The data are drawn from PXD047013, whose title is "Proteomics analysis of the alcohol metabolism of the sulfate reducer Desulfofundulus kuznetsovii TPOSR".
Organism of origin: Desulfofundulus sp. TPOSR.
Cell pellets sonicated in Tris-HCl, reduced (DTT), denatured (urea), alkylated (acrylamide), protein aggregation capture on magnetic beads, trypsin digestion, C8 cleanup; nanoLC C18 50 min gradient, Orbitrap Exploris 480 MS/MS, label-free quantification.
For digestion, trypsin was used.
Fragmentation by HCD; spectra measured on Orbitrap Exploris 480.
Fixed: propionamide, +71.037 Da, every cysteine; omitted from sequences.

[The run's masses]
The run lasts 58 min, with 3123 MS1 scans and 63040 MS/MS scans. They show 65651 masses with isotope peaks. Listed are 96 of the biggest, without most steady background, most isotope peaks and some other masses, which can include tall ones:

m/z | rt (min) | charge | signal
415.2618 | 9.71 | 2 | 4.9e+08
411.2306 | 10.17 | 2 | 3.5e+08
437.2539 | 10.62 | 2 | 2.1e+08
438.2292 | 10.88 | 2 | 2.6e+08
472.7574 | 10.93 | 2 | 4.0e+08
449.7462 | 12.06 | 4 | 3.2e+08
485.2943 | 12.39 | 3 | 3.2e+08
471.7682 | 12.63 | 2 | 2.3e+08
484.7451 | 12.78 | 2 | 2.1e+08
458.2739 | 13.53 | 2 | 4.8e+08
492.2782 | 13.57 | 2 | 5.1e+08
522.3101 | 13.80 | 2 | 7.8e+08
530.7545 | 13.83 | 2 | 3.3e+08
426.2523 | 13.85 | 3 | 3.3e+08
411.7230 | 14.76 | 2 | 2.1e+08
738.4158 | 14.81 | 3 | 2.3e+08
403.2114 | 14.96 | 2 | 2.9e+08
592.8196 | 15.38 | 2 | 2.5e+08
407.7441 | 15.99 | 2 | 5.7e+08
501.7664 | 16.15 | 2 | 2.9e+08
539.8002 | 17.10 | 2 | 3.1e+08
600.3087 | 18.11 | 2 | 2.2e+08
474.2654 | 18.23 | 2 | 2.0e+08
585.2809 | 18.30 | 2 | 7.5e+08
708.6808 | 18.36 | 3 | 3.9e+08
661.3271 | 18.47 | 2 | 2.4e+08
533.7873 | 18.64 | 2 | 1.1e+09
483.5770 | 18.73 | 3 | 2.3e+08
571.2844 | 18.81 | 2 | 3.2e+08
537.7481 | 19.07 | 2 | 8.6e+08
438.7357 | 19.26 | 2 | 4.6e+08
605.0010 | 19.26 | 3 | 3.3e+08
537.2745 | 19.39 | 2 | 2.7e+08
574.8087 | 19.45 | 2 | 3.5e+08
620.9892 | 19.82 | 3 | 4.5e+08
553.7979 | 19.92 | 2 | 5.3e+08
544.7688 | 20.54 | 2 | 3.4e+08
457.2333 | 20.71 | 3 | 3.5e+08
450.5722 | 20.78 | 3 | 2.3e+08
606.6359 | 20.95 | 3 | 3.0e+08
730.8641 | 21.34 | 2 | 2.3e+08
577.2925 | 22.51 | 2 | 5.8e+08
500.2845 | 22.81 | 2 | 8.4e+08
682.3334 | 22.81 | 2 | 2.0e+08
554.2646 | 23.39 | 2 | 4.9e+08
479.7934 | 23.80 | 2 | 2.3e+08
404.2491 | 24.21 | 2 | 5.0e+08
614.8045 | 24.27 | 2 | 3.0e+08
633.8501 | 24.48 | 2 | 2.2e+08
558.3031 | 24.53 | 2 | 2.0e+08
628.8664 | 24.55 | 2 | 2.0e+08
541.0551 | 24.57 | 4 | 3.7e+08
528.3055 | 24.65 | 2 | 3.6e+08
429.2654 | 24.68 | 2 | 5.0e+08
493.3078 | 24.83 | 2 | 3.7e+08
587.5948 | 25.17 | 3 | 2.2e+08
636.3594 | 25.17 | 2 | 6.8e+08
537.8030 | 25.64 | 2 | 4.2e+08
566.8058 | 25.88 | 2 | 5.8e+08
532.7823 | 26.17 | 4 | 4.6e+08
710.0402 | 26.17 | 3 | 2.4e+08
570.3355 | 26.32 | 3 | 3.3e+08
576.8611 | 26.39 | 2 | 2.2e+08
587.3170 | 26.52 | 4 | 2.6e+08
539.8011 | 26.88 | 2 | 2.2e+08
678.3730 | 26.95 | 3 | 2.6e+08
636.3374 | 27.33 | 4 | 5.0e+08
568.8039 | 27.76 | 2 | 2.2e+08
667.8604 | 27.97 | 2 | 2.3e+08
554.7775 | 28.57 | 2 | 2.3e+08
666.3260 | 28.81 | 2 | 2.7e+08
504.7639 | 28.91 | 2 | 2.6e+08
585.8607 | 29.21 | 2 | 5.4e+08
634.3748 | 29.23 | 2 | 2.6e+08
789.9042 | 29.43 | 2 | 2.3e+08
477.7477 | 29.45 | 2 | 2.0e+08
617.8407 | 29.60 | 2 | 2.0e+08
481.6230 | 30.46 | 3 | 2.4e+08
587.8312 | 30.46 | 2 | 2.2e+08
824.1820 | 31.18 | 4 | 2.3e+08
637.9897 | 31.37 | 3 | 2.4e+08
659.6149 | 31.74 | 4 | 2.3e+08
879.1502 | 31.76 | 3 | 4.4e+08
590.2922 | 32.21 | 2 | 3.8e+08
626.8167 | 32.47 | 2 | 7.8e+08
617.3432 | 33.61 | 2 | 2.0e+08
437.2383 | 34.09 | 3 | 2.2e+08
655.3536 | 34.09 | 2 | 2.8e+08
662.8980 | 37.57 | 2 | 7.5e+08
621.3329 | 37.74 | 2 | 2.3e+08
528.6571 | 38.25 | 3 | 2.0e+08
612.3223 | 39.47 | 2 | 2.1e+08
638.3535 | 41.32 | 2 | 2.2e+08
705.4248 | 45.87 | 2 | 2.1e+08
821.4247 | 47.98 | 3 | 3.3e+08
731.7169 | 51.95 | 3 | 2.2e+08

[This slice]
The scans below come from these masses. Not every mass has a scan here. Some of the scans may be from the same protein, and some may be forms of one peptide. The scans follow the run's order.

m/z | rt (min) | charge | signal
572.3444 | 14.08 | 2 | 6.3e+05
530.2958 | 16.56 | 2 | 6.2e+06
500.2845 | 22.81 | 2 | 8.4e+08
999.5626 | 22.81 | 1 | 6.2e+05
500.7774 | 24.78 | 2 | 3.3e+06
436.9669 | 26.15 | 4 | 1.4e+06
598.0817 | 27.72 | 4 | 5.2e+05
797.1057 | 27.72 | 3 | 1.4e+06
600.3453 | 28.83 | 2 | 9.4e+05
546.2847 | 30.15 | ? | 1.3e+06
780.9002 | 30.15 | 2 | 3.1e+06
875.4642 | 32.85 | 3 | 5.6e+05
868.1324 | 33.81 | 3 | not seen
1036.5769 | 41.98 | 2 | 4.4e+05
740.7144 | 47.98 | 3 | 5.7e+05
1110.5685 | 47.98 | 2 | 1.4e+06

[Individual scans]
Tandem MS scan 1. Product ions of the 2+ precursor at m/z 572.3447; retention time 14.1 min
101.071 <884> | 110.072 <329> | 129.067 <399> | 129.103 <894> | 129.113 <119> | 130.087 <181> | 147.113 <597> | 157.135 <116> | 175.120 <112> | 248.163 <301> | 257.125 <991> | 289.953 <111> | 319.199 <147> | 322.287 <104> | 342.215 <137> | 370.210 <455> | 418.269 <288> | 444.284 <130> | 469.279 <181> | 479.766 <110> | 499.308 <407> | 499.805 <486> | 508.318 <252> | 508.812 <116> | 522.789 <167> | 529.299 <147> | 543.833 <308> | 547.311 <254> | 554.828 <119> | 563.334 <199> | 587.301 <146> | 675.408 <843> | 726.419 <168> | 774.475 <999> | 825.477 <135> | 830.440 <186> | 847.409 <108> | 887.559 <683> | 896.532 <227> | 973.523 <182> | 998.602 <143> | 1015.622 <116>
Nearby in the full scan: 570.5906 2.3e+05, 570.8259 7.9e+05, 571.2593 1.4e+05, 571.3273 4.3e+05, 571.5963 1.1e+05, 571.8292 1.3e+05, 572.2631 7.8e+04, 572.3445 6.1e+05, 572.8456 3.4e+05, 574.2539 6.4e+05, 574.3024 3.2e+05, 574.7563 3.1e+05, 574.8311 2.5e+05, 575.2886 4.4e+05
Peaks accounted for: y7 at 774.475, b3 at 257.125, y1-H2O at 129.103, a2 at 101.071, y6 at 675.408, y8 at 887.559, y1 at 147.113, y9-NH3(2+) at 499.805, b4 at 370.210, y9-H2O(2+) at 499.308, b2 at 129.067, y10(2+) at 543.833, y2 at 248.163, y4 at 418.269, y5 at 547.311, y9(2+) at 508.318, b9 at 896.532, precursor-H2O(2+) at 563.334, y1-NH3 at 130.087, b5 at 469.279, b7 at 726.419, y3 at 319.199, y5-H2O at 529.299, y9-NH3 at 998.602, a4 at 342.215, y8(2+) at 444.284, y9 at 1015.622
Rank 1: GAQLVKEVATK, 0.99
From: Chaperonin GroEL (groEL, A0A1M6E6S5, Desulfofundulus thermosubterraneus)

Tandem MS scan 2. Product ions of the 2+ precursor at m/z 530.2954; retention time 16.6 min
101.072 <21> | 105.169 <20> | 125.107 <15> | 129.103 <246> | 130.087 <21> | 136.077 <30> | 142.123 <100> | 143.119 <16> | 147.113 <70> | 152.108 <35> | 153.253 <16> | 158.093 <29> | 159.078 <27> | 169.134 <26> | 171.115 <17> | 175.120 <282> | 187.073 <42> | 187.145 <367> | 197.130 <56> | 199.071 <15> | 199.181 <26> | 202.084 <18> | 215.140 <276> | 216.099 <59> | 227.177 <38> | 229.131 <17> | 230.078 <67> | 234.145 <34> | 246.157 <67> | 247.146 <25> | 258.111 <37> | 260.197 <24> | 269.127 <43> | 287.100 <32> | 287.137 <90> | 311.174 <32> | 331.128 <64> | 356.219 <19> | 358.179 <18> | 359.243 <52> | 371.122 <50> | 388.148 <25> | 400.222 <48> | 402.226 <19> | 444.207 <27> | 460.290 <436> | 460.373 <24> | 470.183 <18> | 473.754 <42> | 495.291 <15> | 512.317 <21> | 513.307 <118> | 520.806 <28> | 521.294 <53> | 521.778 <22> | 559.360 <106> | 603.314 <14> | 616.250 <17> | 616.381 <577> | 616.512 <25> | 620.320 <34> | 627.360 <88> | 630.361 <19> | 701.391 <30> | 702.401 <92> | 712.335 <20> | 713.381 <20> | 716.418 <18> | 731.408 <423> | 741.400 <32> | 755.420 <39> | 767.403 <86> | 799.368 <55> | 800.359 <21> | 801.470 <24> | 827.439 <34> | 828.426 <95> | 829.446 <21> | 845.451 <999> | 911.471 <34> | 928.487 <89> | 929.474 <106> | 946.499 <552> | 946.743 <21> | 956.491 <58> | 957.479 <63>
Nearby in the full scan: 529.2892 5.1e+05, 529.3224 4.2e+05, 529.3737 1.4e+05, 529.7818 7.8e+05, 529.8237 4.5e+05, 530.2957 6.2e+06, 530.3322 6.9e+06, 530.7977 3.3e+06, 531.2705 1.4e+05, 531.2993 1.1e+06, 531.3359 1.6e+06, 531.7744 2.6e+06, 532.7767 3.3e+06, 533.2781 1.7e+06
Peaks accounted for: y8 at 845.451, y6 at 616.381, y9 at 946.499, y4 at 460.290, y7 at 731.408, a2 at 187.145, y1 at 175.120, b2 at 215.140, y5 at 559.360, y9-NH3 at 929.474, y8-NH3 at 828.426, y9-H2O at 928.487, internal-ND at 230.078, y2 at 246.157, internal-TND at 331.128, internal-TN at 216.099, b2-H2O at 197.130, precursor-H2O(2+) at 521.294, y3 at 359.243, y9(2+) at 473.754, y8-H2O at 827.439, internal-NDG at 287.100, b3-H2O at 311.174, y1-NH3 at 158.093, b4 at 444.207, internal-TNDG at 388.148, precursor-NH3(2+) at 521.778, internal-ND-CO at 202.084, y2-NH3 at 229.131
Rank 1: ITNDGVTIAR, 0.99
From: Chaperonin GroEL (groEL, A0A1M6E6S5, Desulfofundulus thermosubterraneus)

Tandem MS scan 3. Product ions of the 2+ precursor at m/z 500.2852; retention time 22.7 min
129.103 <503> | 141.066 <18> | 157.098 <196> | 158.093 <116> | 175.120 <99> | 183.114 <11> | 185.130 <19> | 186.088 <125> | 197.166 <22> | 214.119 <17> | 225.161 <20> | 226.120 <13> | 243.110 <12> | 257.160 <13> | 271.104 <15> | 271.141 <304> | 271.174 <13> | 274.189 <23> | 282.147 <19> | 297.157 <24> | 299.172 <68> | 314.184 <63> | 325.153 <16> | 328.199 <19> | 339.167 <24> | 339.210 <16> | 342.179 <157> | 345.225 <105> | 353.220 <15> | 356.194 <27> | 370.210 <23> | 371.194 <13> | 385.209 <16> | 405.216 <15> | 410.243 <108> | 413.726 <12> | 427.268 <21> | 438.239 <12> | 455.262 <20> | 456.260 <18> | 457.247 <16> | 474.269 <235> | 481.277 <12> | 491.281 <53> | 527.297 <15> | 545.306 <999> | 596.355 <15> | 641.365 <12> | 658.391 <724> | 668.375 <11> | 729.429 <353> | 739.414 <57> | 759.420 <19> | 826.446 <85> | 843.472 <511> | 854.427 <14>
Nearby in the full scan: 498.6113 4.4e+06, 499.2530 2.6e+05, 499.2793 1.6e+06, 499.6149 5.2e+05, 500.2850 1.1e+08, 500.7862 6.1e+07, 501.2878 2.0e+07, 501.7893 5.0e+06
Peaks accounted for: y5 at 545.306, y6 at 658.391, y8 at 843.472, a2 at 129.103, y7 at 729.429, b3 at 271.141, y4 at 474.269, b2 at 157.098, b4 at 342.179, internal-NA at 186.088, y1-NH3 at 158.093, y3 at 345.225, y1 at 175.120, y8-NH3 at 826.446, internal-NAL at 299.172, a4 at 314.184, precursor-H2O(2+) at 491.281, internal-NALA at 370.210, y2 at 274.189, a5 at 427.268, b5 at 455.262, internal-AL at 185.130, y3-NH3 at 328.199, y4-H2O at 456.260, internal-VN at 214.119, y4-NH3 at 457.247, internal-ALAE at 385.209, b4-NH3 at 325.153, y5-H2O at 527.297, y2-NH3 at 257.160, internal-AEAV at 371.194, y6-NH3 at 641.365, b5-NH3 at 438.239, y8-NH3(2+) at 413.726
Rank 1: GVNALAEAVR, 0.99
From: Chaperonin GroEL (groEL, A0A1M6E6S5, Desulfofundulus thermosubterraneus)

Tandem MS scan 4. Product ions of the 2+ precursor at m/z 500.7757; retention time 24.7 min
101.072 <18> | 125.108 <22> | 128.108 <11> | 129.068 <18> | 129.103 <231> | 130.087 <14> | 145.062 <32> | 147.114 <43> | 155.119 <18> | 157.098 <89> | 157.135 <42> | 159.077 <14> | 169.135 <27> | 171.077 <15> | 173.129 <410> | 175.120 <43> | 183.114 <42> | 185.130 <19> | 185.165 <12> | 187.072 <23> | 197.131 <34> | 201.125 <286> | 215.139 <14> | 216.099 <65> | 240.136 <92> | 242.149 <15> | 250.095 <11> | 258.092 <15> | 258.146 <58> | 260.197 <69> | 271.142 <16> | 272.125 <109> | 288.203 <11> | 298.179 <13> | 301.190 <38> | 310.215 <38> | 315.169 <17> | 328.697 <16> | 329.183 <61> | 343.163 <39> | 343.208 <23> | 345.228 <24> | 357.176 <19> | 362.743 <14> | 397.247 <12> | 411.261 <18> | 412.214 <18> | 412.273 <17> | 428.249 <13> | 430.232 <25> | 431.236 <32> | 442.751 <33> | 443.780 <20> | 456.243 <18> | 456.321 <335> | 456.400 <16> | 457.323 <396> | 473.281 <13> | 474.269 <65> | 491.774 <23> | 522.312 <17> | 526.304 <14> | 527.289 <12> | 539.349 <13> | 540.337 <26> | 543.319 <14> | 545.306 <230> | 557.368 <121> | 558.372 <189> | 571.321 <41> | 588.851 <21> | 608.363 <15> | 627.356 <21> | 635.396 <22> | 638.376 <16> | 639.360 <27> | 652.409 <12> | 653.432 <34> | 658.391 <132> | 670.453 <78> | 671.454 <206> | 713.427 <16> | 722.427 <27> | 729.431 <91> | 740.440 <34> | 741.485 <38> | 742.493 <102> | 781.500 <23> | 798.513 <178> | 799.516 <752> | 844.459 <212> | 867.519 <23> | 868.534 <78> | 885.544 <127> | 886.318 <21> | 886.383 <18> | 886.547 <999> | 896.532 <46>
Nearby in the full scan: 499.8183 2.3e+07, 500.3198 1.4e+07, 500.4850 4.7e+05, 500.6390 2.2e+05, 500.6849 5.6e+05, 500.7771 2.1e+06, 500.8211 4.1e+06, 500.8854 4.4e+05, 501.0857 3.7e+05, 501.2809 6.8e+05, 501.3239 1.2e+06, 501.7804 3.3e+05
Compared with scan 3, the neutral mass is about 0.98 Da heavier. Recurring here: that scan's b2, y1, y3, y4, y5, y6 and y7. Moved by the same mass: scan 3's b3 to 272.125, b4 to 343.163, b5 to 456.243, y8 to 844.459.
Peaks accounted for: a2 at 129.103, y5 at 545.306, y8 at 844.459, y6 at 658.391, b3 at 272.125, y7 at 729.431, b2 at 157.098, y4 at 474.269, y1 at 175.120, b4 at 343.163, y3 at 345.228, precursor-H2O(2+) at 491.774, b5 at 456.243, a4 at 315.169, b6 at 527.289
Rank 1: GVN[+0.9840]ALAEAVR, 0.99
From: Chaperonin GroEL (groEL, A0A1M6E6S5, Desulfofundulus thermosubterraneus)

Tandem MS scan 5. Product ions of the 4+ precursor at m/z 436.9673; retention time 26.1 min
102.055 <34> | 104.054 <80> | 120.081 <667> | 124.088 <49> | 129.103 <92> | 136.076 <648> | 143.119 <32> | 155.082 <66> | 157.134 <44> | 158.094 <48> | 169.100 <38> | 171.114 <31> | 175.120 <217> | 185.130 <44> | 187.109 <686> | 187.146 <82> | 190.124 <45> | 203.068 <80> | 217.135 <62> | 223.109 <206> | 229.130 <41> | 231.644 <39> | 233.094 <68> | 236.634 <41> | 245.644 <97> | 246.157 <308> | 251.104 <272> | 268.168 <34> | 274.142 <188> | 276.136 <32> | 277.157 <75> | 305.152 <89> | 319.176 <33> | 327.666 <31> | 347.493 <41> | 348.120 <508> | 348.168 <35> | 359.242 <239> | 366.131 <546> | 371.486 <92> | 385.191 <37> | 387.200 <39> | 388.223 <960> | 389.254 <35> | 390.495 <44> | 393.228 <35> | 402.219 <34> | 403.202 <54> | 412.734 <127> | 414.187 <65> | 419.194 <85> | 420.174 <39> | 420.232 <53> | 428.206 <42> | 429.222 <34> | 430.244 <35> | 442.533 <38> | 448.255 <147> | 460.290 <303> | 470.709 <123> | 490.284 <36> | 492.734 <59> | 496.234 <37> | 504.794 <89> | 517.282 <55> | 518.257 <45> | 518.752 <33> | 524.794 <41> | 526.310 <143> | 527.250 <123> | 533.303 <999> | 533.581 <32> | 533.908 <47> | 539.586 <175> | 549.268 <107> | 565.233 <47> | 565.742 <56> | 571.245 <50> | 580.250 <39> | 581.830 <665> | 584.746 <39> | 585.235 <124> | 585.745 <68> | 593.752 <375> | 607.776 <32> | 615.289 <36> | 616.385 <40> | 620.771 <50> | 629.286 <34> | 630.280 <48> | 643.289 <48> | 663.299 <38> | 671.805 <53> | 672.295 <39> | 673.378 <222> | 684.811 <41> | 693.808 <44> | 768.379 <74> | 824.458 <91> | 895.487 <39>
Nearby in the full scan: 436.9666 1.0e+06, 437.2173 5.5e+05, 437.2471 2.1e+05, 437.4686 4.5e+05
Relative to scan 2, this peptide measures about 685.26 Da heavier. Recurring here: that scan's y1, y2, y3, y4 and y6.
Peaks accounted for: imm. F at 120.081, b11(2+) at 593.752, y2 at 246.157, y4 at 460.290, y3 at 359.242, y1 at 175.120, b11-NH3(2+) at 585.235, y10(2+) at 549.268, imm. M at 104.054, y9(2+) at 492.734, b5 at 517.282, b4-NH3 at 403.202, b4 at 420.232, b12(2+) at 643.289, y1-NH3 at 158.094, b10(2+) at 565.233, b13(2+) at 693.808, b13-H2O(2+) at 684.811, y2-NH3 at 229.130, y6 at 616.385, b11-H2O(2+) at 584.746, b4-H2O at 402.219, internal-SPMI at 429.222
Rank 1: KFGSPMITNDGVTIAR with a calcium ion in place of two protons (+37.947 Da) (unlocalised), 0.90
From: Chaperonin GroEL (groEL, A0A1M6E6S5, Desulfofundulus thermosubterraneus)

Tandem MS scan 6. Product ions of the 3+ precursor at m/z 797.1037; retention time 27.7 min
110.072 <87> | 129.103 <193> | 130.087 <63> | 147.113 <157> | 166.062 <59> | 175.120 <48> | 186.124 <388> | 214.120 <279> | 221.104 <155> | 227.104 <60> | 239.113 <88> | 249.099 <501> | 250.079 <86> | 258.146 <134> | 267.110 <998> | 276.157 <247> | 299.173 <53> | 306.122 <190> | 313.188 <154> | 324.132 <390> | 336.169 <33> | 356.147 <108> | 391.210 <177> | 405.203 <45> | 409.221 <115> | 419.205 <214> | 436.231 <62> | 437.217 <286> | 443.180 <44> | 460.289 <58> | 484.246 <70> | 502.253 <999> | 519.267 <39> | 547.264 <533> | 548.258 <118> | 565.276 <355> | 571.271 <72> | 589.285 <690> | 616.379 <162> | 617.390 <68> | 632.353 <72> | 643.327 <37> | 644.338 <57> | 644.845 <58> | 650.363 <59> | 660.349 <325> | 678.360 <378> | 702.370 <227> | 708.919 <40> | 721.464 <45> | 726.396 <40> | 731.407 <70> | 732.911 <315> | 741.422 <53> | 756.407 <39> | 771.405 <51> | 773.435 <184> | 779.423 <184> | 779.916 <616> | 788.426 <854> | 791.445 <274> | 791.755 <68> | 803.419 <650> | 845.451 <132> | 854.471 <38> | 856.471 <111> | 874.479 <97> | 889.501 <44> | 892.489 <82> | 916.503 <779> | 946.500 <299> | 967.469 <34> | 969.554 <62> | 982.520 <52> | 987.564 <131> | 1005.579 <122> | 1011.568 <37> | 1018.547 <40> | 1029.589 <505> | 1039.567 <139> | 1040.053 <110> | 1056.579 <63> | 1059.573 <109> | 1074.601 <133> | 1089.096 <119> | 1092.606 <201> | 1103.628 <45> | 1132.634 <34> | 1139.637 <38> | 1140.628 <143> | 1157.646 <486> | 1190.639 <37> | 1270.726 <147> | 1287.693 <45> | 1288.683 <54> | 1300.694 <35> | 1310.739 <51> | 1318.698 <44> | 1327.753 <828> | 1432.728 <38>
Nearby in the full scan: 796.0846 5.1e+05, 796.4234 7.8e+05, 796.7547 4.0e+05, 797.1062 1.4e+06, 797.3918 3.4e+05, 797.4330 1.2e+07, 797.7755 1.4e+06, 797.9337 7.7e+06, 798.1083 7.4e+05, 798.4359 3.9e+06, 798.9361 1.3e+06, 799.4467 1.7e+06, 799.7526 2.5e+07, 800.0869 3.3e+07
Against scan 2, this peptide measures about 1329.71 Da heavier. Recurring here: that scan's y1, y4, y6, y7, y8 and y9.
Peaks accounted for: a2 at 186.124, y9 at 946.500, b2 at 214.120, y6 at 616.379, b3 at 313.188, y8 at 845.451, y7 at 731.407, y4 at 460.289, y12(2+) iso1 at 644.845, y12(2+) at 644.338, y18(2+) at 982.520, y1 at 175.120
Rank 1: NVVLEKKFGSPMITNDGVTIAR, 0.90
From: Chaperonin GroEL (groEL, A0A1M6E6S5, Desulfofundulus thermosubterraneus)
Likely also present: EHGLQIITLSPEEK (2+), giving y1 at 147.113, b2 at 267.110, y2 at 276.157, b3 at 324.132, y3 at 405.203, b4 at 437.217, y4 at 502.253, b5 at 565.276, y5 at 589.285, b6 at 678.360, y6 at 702.370, b7 at 791.445, y7 at 803.419, b8 at 892.489, y8 at 916.503, b9 at 1005.579, y9 at 1029.589, b10 at 1092.606, y10 at 1157.646, y11 at 1270.726, b12 at 1318.698, y12 at 1327.753

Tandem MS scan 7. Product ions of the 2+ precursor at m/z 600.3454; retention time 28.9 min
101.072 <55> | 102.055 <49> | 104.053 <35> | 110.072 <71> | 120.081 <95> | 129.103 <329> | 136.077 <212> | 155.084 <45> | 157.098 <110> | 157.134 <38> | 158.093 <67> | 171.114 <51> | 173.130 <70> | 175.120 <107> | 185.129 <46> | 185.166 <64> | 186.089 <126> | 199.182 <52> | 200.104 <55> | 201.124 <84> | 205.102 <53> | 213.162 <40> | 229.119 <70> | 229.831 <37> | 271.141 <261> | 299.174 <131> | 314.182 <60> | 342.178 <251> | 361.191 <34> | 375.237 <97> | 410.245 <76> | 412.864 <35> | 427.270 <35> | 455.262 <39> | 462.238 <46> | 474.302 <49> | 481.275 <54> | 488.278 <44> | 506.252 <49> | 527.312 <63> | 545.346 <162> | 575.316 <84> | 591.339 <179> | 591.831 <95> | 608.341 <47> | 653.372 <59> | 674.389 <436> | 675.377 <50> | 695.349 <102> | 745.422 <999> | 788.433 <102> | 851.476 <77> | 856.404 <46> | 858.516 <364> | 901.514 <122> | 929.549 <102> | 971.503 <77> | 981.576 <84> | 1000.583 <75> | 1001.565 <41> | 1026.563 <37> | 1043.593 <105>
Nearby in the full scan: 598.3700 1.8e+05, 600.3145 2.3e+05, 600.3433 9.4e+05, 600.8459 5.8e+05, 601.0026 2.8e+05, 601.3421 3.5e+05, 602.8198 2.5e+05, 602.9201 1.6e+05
Relative to scan 3, the neutral mass is about 200.12 Da heavier. Shared peaks include scan 3's b2, b3, b4 and b5. Moved by the same mass: that scan's y1 to 375.237 (y3 here), y2 to 474.302 (y4 here), y3 to 545.346 (y5 here), y4 to 674.389 (y6 here), y5 to 745.422 (y7 here).
Peaks accounted for: y7 at 745.422, y6 at 674.389, y8 at 858.516, a2 at 129.103, b3 at 271.141, b4 at 342.178, precursor-H2O(2+) at 591.339, y5 at 545.346, internal-NAL at 299.174, internal-NA at 186.089, b2 at 157.098, y10 at 1043.593, y9 at 929.549, y3 at 375.237, precursor-NH3(2+) at 591.831, y2-H2O at 201.124, internal-NA-CO at 158.093, a4 at 314.182, internal-AV at 171.114, y4 at 474.302, y1-H2O at 102.055, internal-AL at 185.129, b5 at 455.262, internal-AL-CO at 157.134, y10-NH3 at 1026.563, a5 at 427.270
Rank 1: GVNALAEAVRVT, 0.99
From: Chaperonin GroEL (groEL, A0A1M6E6S5, Desulfofundulus thermosubterraneus)

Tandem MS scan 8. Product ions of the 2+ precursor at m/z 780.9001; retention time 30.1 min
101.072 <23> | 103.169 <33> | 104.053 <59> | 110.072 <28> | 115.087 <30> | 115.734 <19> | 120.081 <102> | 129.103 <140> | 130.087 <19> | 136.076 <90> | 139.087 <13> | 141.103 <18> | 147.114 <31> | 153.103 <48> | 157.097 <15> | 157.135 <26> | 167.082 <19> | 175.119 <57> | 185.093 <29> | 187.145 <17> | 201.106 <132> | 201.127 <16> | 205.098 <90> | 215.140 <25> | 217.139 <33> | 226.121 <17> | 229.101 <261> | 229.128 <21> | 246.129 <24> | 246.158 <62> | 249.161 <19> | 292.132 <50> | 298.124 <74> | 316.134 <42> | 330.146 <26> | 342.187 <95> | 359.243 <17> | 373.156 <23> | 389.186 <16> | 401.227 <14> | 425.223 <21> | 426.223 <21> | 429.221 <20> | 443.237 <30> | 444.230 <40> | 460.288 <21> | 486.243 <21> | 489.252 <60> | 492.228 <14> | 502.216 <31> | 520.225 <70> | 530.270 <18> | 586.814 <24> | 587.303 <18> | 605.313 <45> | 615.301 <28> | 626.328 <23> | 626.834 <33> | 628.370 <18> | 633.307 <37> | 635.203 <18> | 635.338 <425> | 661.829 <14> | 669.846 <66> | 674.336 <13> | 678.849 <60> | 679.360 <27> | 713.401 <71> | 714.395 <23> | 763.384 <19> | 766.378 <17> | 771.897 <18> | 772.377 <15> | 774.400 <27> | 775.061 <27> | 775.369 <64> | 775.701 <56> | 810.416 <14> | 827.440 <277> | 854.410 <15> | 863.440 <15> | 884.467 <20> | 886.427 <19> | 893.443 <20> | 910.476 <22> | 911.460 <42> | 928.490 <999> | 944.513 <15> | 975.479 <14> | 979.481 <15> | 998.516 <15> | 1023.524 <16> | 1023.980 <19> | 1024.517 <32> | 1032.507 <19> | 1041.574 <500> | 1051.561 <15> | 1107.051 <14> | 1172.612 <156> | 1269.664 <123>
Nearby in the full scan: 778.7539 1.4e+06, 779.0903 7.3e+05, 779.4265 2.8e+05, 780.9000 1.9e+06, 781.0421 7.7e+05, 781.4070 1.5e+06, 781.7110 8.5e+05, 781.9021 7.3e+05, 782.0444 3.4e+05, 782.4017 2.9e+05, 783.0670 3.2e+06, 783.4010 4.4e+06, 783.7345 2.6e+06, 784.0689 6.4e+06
Against scan 2, this peptide measures about 501.21 Da heavier. Shared peaks include that scan's y1, y2, y3 and y4.
Peaks accounted for: y9 at 928.490, y10 at 1041.574, y12(2+) at 635.338, y8 at 827.440, internal-PM at 229.101, y11 at 1172.612, internal-GV-CO at 129.103, internal-PM-CO at 201.106, y12 at 1269.664, imm. F at 120.081, internal-PMI at 342.187, b2 at 205.098, internal-SPM-H2O at 298.124, y7 at 713.401, b5 at 520.225, y13-H2O(2+) at 669.846, y2 at 246.158, y13(2+) at 678.849, imm. M at 104.053, y1 at 175.119, b3 at 292.132, a6 at 605.313, y9-NH3 at 911.460, internal-SPM at 316.134, b6 at 633.307, y12-H2O(2+) iso1 at 626.834, b5-H2O at 502.216, internal-PMIT at 443.237, internal-SP at 185.093, b6-H2O at 615.301, internal-IT at 215.140, y11(2+) at 586.814, internal-GSPM at 373.156, y12-H2O(2+) at 626.328, y9-H2O at 910.476, y4 at 460.288, y2-NH3 at 229.128, internal-SPMI at 429.221, internal-SP-H2O at 167.082, precursor-H2O(2+) at 771.897, internal-IT-CO at 187.145, y3 at 359.243, b4 at 389.186, internal-GV at 157.097, precursor-NH3(2+) at 772.377, a5 at 492.228, y8-NH3 at 810.416
Rank 1: FGSPMITND[-18.0106]GVTIAR, 0.80; FGSPMITNDGVT[-18.0106]IAR, 0.10
From: Chaperonin GroEL (groEL, A0A1M6E6S5, Desulfofundulus thermosubterraneus)

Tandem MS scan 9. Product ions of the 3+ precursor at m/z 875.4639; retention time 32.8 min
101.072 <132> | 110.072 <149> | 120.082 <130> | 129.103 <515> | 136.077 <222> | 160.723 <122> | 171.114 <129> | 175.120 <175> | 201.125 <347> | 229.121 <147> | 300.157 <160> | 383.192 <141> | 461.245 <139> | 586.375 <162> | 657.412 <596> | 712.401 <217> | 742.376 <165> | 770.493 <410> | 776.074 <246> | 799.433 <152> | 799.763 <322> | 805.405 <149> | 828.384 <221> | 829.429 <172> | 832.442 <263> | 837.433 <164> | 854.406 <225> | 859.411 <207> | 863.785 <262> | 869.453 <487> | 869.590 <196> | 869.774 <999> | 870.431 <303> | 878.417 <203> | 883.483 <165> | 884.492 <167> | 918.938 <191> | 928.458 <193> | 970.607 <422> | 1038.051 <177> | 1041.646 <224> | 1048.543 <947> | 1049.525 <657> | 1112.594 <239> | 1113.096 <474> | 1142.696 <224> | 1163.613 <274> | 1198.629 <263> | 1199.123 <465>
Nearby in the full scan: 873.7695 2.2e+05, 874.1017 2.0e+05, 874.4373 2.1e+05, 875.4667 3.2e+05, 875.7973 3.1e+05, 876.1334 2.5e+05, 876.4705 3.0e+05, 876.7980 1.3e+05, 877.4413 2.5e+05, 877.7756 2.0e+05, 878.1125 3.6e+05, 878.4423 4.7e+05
Peaks accounted for: precursor-NH3(3+) at 869.774, y21(2+) at 1048.543, y6 at 657.412, precursor-H2O(3+) at 869.453, y22(2+) iso1 at 1113.096, y24(2+) iso1 at 1199.123, y9 at 970.607, y7 at 770.493, a2 at 201.125, y24(2+) at 1198.629, y25(3+) at 832.442, y22(2+) at 1112.594, y11 at 1142.696, y10 at 1041.646, b8 at 859.411, b18(2+) at 878.417, b19-H2O(2+) at 918.938, y1 at 175.120, y18(2+) at 883.483, y5 at 586.375, b3 at 300.157, b2 at 229.121, b4-H2O at 383.192, imm. Q at 101.072, internal-VA at 171.114
Rank 1: EVATKTNDVAGDGTTTATVLAQAIVR + a sodium ion in place of a proton (+21.982 Da) (site open), 0.90
From: Chaperonin GroEL (groEL, A0A1M6E6S5, Desulfofundulus thermosubterraneus)

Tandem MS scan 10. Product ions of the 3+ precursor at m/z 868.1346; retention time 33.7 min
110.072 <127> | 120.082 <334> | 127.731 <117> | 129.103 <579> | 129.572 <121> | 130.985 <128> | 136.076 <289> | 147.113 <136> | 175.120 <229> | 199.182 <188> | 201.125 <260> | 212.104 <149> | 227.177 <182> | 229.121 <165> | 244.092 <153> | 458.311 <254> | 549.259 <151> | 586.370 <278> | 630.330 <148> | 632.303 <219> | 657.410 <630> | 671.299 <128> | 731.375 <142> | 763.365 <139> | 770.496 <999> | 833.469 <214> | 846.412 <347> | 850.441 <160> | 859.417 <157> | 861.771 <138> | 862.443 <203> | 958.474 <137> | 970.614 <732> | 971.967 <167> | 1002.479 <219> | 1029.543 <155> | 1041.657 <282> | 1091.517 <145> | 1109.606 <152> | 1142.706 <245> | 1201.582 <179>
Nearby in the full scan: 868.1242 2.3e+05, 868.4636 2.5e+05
Relative to scan 9, the neutral mass is about 21.99 Da lighter. The peaks in common include scan 9's b8, y1, y5, y6, y7, y9, y10 and y11.
Peaks accounted for: y7 at 770.496, y9 at 970.614, y6 at 657.410, y10 at 1041.657, y5 at 586.370, a2 at 201.125, y4 at 458.311, y11 at 1142.706, y1 at 175.120, precursor-NH3(3+) at 862.443, b12 at 1201.582, b2 at 229.121, b8 at 859.417, b10 at 1029.543, b9 at 958.474
Rank 1: EVATKTNDVAGDGTTTATVLAQAIVR, 0.90
From: Chaperonin GroEL (groEL, A0A1M6E6S5, Desulfofundulus thermosubterraneus)

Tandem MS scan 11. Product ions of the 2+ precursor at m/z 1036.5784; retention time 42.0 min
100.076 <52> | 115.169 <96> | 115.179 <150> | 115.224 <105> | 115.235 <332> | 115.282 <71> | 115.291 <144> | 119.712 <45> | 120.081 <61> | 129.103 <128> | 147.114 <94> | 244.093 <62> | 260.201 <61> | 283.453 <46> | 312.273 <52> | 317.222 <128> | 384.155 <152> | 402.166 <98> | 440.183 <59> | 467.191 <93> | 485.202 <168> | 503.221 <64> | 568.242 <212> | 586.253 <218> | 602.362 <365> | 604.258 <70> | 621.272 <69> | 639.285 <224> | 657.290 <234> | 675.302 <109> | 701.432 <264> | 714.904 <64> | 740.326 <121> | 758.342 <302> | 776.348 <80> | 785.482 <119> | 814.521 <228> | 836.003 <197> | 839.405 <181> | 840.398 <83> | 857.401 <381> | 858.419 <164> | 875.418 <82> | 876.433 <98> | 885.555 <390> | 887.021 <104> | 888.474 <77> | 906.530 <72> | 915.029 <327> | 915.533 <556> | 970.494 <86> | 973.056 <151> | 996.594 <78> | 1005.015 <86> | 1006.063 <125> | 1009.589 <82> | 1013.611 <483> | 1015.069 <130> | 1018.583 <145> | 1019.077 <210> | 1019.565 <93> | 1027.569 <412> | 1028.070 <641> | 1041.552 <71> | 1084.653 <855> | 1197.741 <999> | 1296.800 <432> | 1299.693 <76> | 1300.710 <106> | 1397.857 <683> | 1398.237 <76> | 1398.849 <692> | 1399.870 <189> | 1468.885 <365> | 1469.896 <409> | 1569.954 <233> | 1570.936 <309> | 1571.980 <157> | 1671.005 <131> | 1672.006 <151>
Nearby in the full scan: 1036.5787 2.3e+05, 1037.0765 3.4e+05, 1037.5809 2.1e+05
Peaks accounted for: y11 at 1197.741, y10 at 1084.653, y13 iso1 at 1398.849, y13 at 1397.857, precursor-NH3(2+) at 1028.070, y18(2+) iso1 at 915.533, y9 at 1013.611, y12 at 1296.800, precursor-H2O(2+) at 1027.569, y14 iso1 at 1469.896, y8 at 885.555, b10-H2O at 857.401, y5 at 602.362, y14 at 1468.885, y18(2+) at 915.029, b9-H2O at 758.342, y6 at 701.432, b8-H2O at 657.290, y15 at 1569.954, y7 at 814.521, b7-H2O at 586.253, y16(2+) at 836.003, b6-H2O at 485.202, b5-H2O at 384.155, y16 iso1 at 1672.006, y16 at 1671.005, y3 at 317.222, y1-H2O at 129.103, y15(2+) at 785.482, b8 at 675.302, b5 at 402.166, y1 at 147.114, b11-H2O at 970.494, b10 at 875.418, b9 at 776.348, y9-NH3 at 996.594, y18-NH3(2+) at 906.530, b7 at 604.258, b6 at 503.221, b3 at 244.093, y2 at 260.201
Rank 1: AGDGTTTATVLAQAIVREGLK, 0.99
From: Chaperonin GroEL (groEL, A0A1M6E6S5, Desulfofundulus thermosubterraneus)

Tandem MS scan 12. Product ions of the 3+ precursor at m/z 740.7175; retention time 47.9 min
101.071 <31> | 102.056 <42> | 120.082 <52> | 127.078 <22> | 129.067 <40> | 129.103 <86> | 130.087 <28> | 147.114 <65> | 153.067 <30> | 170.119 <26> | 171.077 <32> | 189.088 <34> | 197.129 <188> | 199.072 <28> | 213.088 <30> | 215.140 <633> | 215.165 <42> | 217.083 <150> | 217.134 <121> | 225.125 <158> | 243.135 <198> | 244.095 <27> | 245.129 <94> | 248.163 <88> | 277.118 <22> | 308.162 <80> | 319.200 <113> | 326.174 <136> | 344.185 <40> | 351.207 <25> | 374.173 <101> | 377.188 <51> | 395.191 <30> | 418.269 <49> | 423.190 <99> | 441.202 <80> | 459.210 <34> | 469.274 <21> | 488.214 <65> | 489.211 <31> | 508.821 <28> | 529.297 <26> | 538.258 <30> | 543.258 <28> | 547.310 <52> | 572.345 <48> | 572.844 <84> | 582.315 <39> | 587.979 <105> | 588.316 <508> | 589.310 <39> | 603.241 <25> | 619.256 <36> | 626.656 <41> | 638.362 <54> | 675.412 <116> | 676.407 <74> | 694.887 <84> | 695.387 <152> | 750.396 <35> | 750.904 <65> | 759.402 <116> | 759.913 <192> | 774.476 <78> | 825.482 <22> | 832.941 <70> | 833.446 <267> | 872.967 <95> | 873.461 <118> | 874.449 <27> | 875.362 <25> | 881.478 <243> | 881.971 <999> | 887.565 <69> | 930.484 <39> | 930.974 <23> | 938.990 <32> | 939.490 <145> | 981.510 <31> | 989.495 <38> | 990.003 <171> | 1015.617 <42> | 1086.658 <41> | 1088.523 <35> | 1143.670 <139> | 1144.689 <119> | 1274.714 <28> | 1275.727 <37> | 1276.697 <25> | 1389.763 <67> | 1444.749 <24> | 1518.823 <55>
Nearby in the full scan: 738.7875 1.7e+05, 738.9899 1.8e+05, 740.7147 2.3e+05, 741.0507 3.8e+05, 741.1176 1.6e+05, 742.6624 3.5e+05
Against scan 1, the neutral mass is about 1076.46 Da heavier. Recurring here: scan 1's y2, y3, y4, y5, y6, y7, y8 and y9.
Peaks accounted for: a2 at 215.140, y16(2+) at 881.478, b2 at 243.135, b2-H2O at 225.125, y11 at 1143.670, b3-H2O at 326.174, y16-NH3(2+) iso1 at 873.461, y6 at 675.412, y14(2+) at 759.402, y3 at 319.200, internal-PFE at 374.173, y16-NH3(2+) at 872.967, y2 at 248.163, y1-H2O at 129.103, y13(2+) at 694.887, b4-H2O at 441.202, y7 at 774.476, y15(2+) at 832.941, y8 at 887.565, internal-PFEN at 488.214, y1 at 147.114, y14-NH3(2+) at 750.904, imm. F at 120.082, y5 at 547.310, y4 at 418.269, y11(2+) at 572.345, a1 at 102.056, y9 at 1015.617, y10 at 1086.658, b3 at 344.185, y17-NH3(2+) at 930.484, y18(2+) at 989.495, y12 iso1 at 1275.727, internal-PFENM at 619.256, y14-H2O(2+) at 750.396, b4 at 459.210, y17(2+) at 938.990, imm. Q at 101.071, b5-H2O at 538.258, y12 at 1274.714, y1-NH3 at 130.087, y5-H2O at 529.297
Rank 1: ELTDPFENMGAQLVKEVATK, 0.99
From: Chaperonin GroEL (groEL, A0A1M6E6S5, Desulfofundulus thermosubterraneus)

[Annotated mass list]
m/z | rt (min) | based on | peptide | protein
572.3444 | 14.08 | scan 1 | GAQLVKEVATK | groEL
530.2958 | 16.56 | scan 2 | ITNDGVTIAR | groEL
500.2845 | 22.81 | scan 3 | GVNALAEAVR | groEL
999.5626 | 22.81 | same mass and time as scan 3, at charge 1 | GVNALAEAVR | groEL
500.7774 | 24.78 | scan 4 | GVN[+0.9840]ALAEAVR | groEL
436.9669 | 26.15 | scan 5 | KFGSPMITNDGVTIAR plus a calcium ion in place of two protons (+37.947 Da), site not determined | groEL
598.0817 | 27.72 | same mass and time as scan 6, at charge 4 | NVVLEKKFGSPMITNDGVTIAR | groEL
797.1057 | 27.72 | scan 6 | NVVLEKKFGSPMITNDGVTIAR | groEL
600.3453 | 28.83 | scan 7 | GVNALAEAVRVT | groEL
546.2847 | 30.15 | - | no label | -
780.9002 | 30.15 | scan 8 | FGSPMITND[-18.0106]GVTIAR (site uncertain) | groEL
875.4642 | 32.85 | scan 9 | EVATKTNDVAGDGTTTATVLAQAIVR and a sodium ion in place of a proton (+21.982 Da), position not fixed by the fragments | groEL
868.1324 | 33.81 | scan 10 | EVATKTNDVAGDGTTTATVLAQAIVR | groEL
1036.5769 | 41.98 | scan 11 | AGDGTTTATVLAQAIVREGLK | groEL
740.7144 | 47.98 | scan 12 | ELTDPFENMGAQLVKEVATK | groEL
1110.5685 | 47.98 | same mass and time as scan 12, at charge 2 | ELTDPFENMGAQLVKEVATK | groEL

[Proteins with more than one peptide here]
- Scans 1, 2, 3, 4, 5, 6, 7, 8, 9, 10, 11 and 12: 10 peptides of Chaperonin GroEL (groEL, A0A1M6E6S5, Desulfofundulus thermosubterraneus). These scans cover residues 19-30, 37-58 and 61-105 of its 539 residues.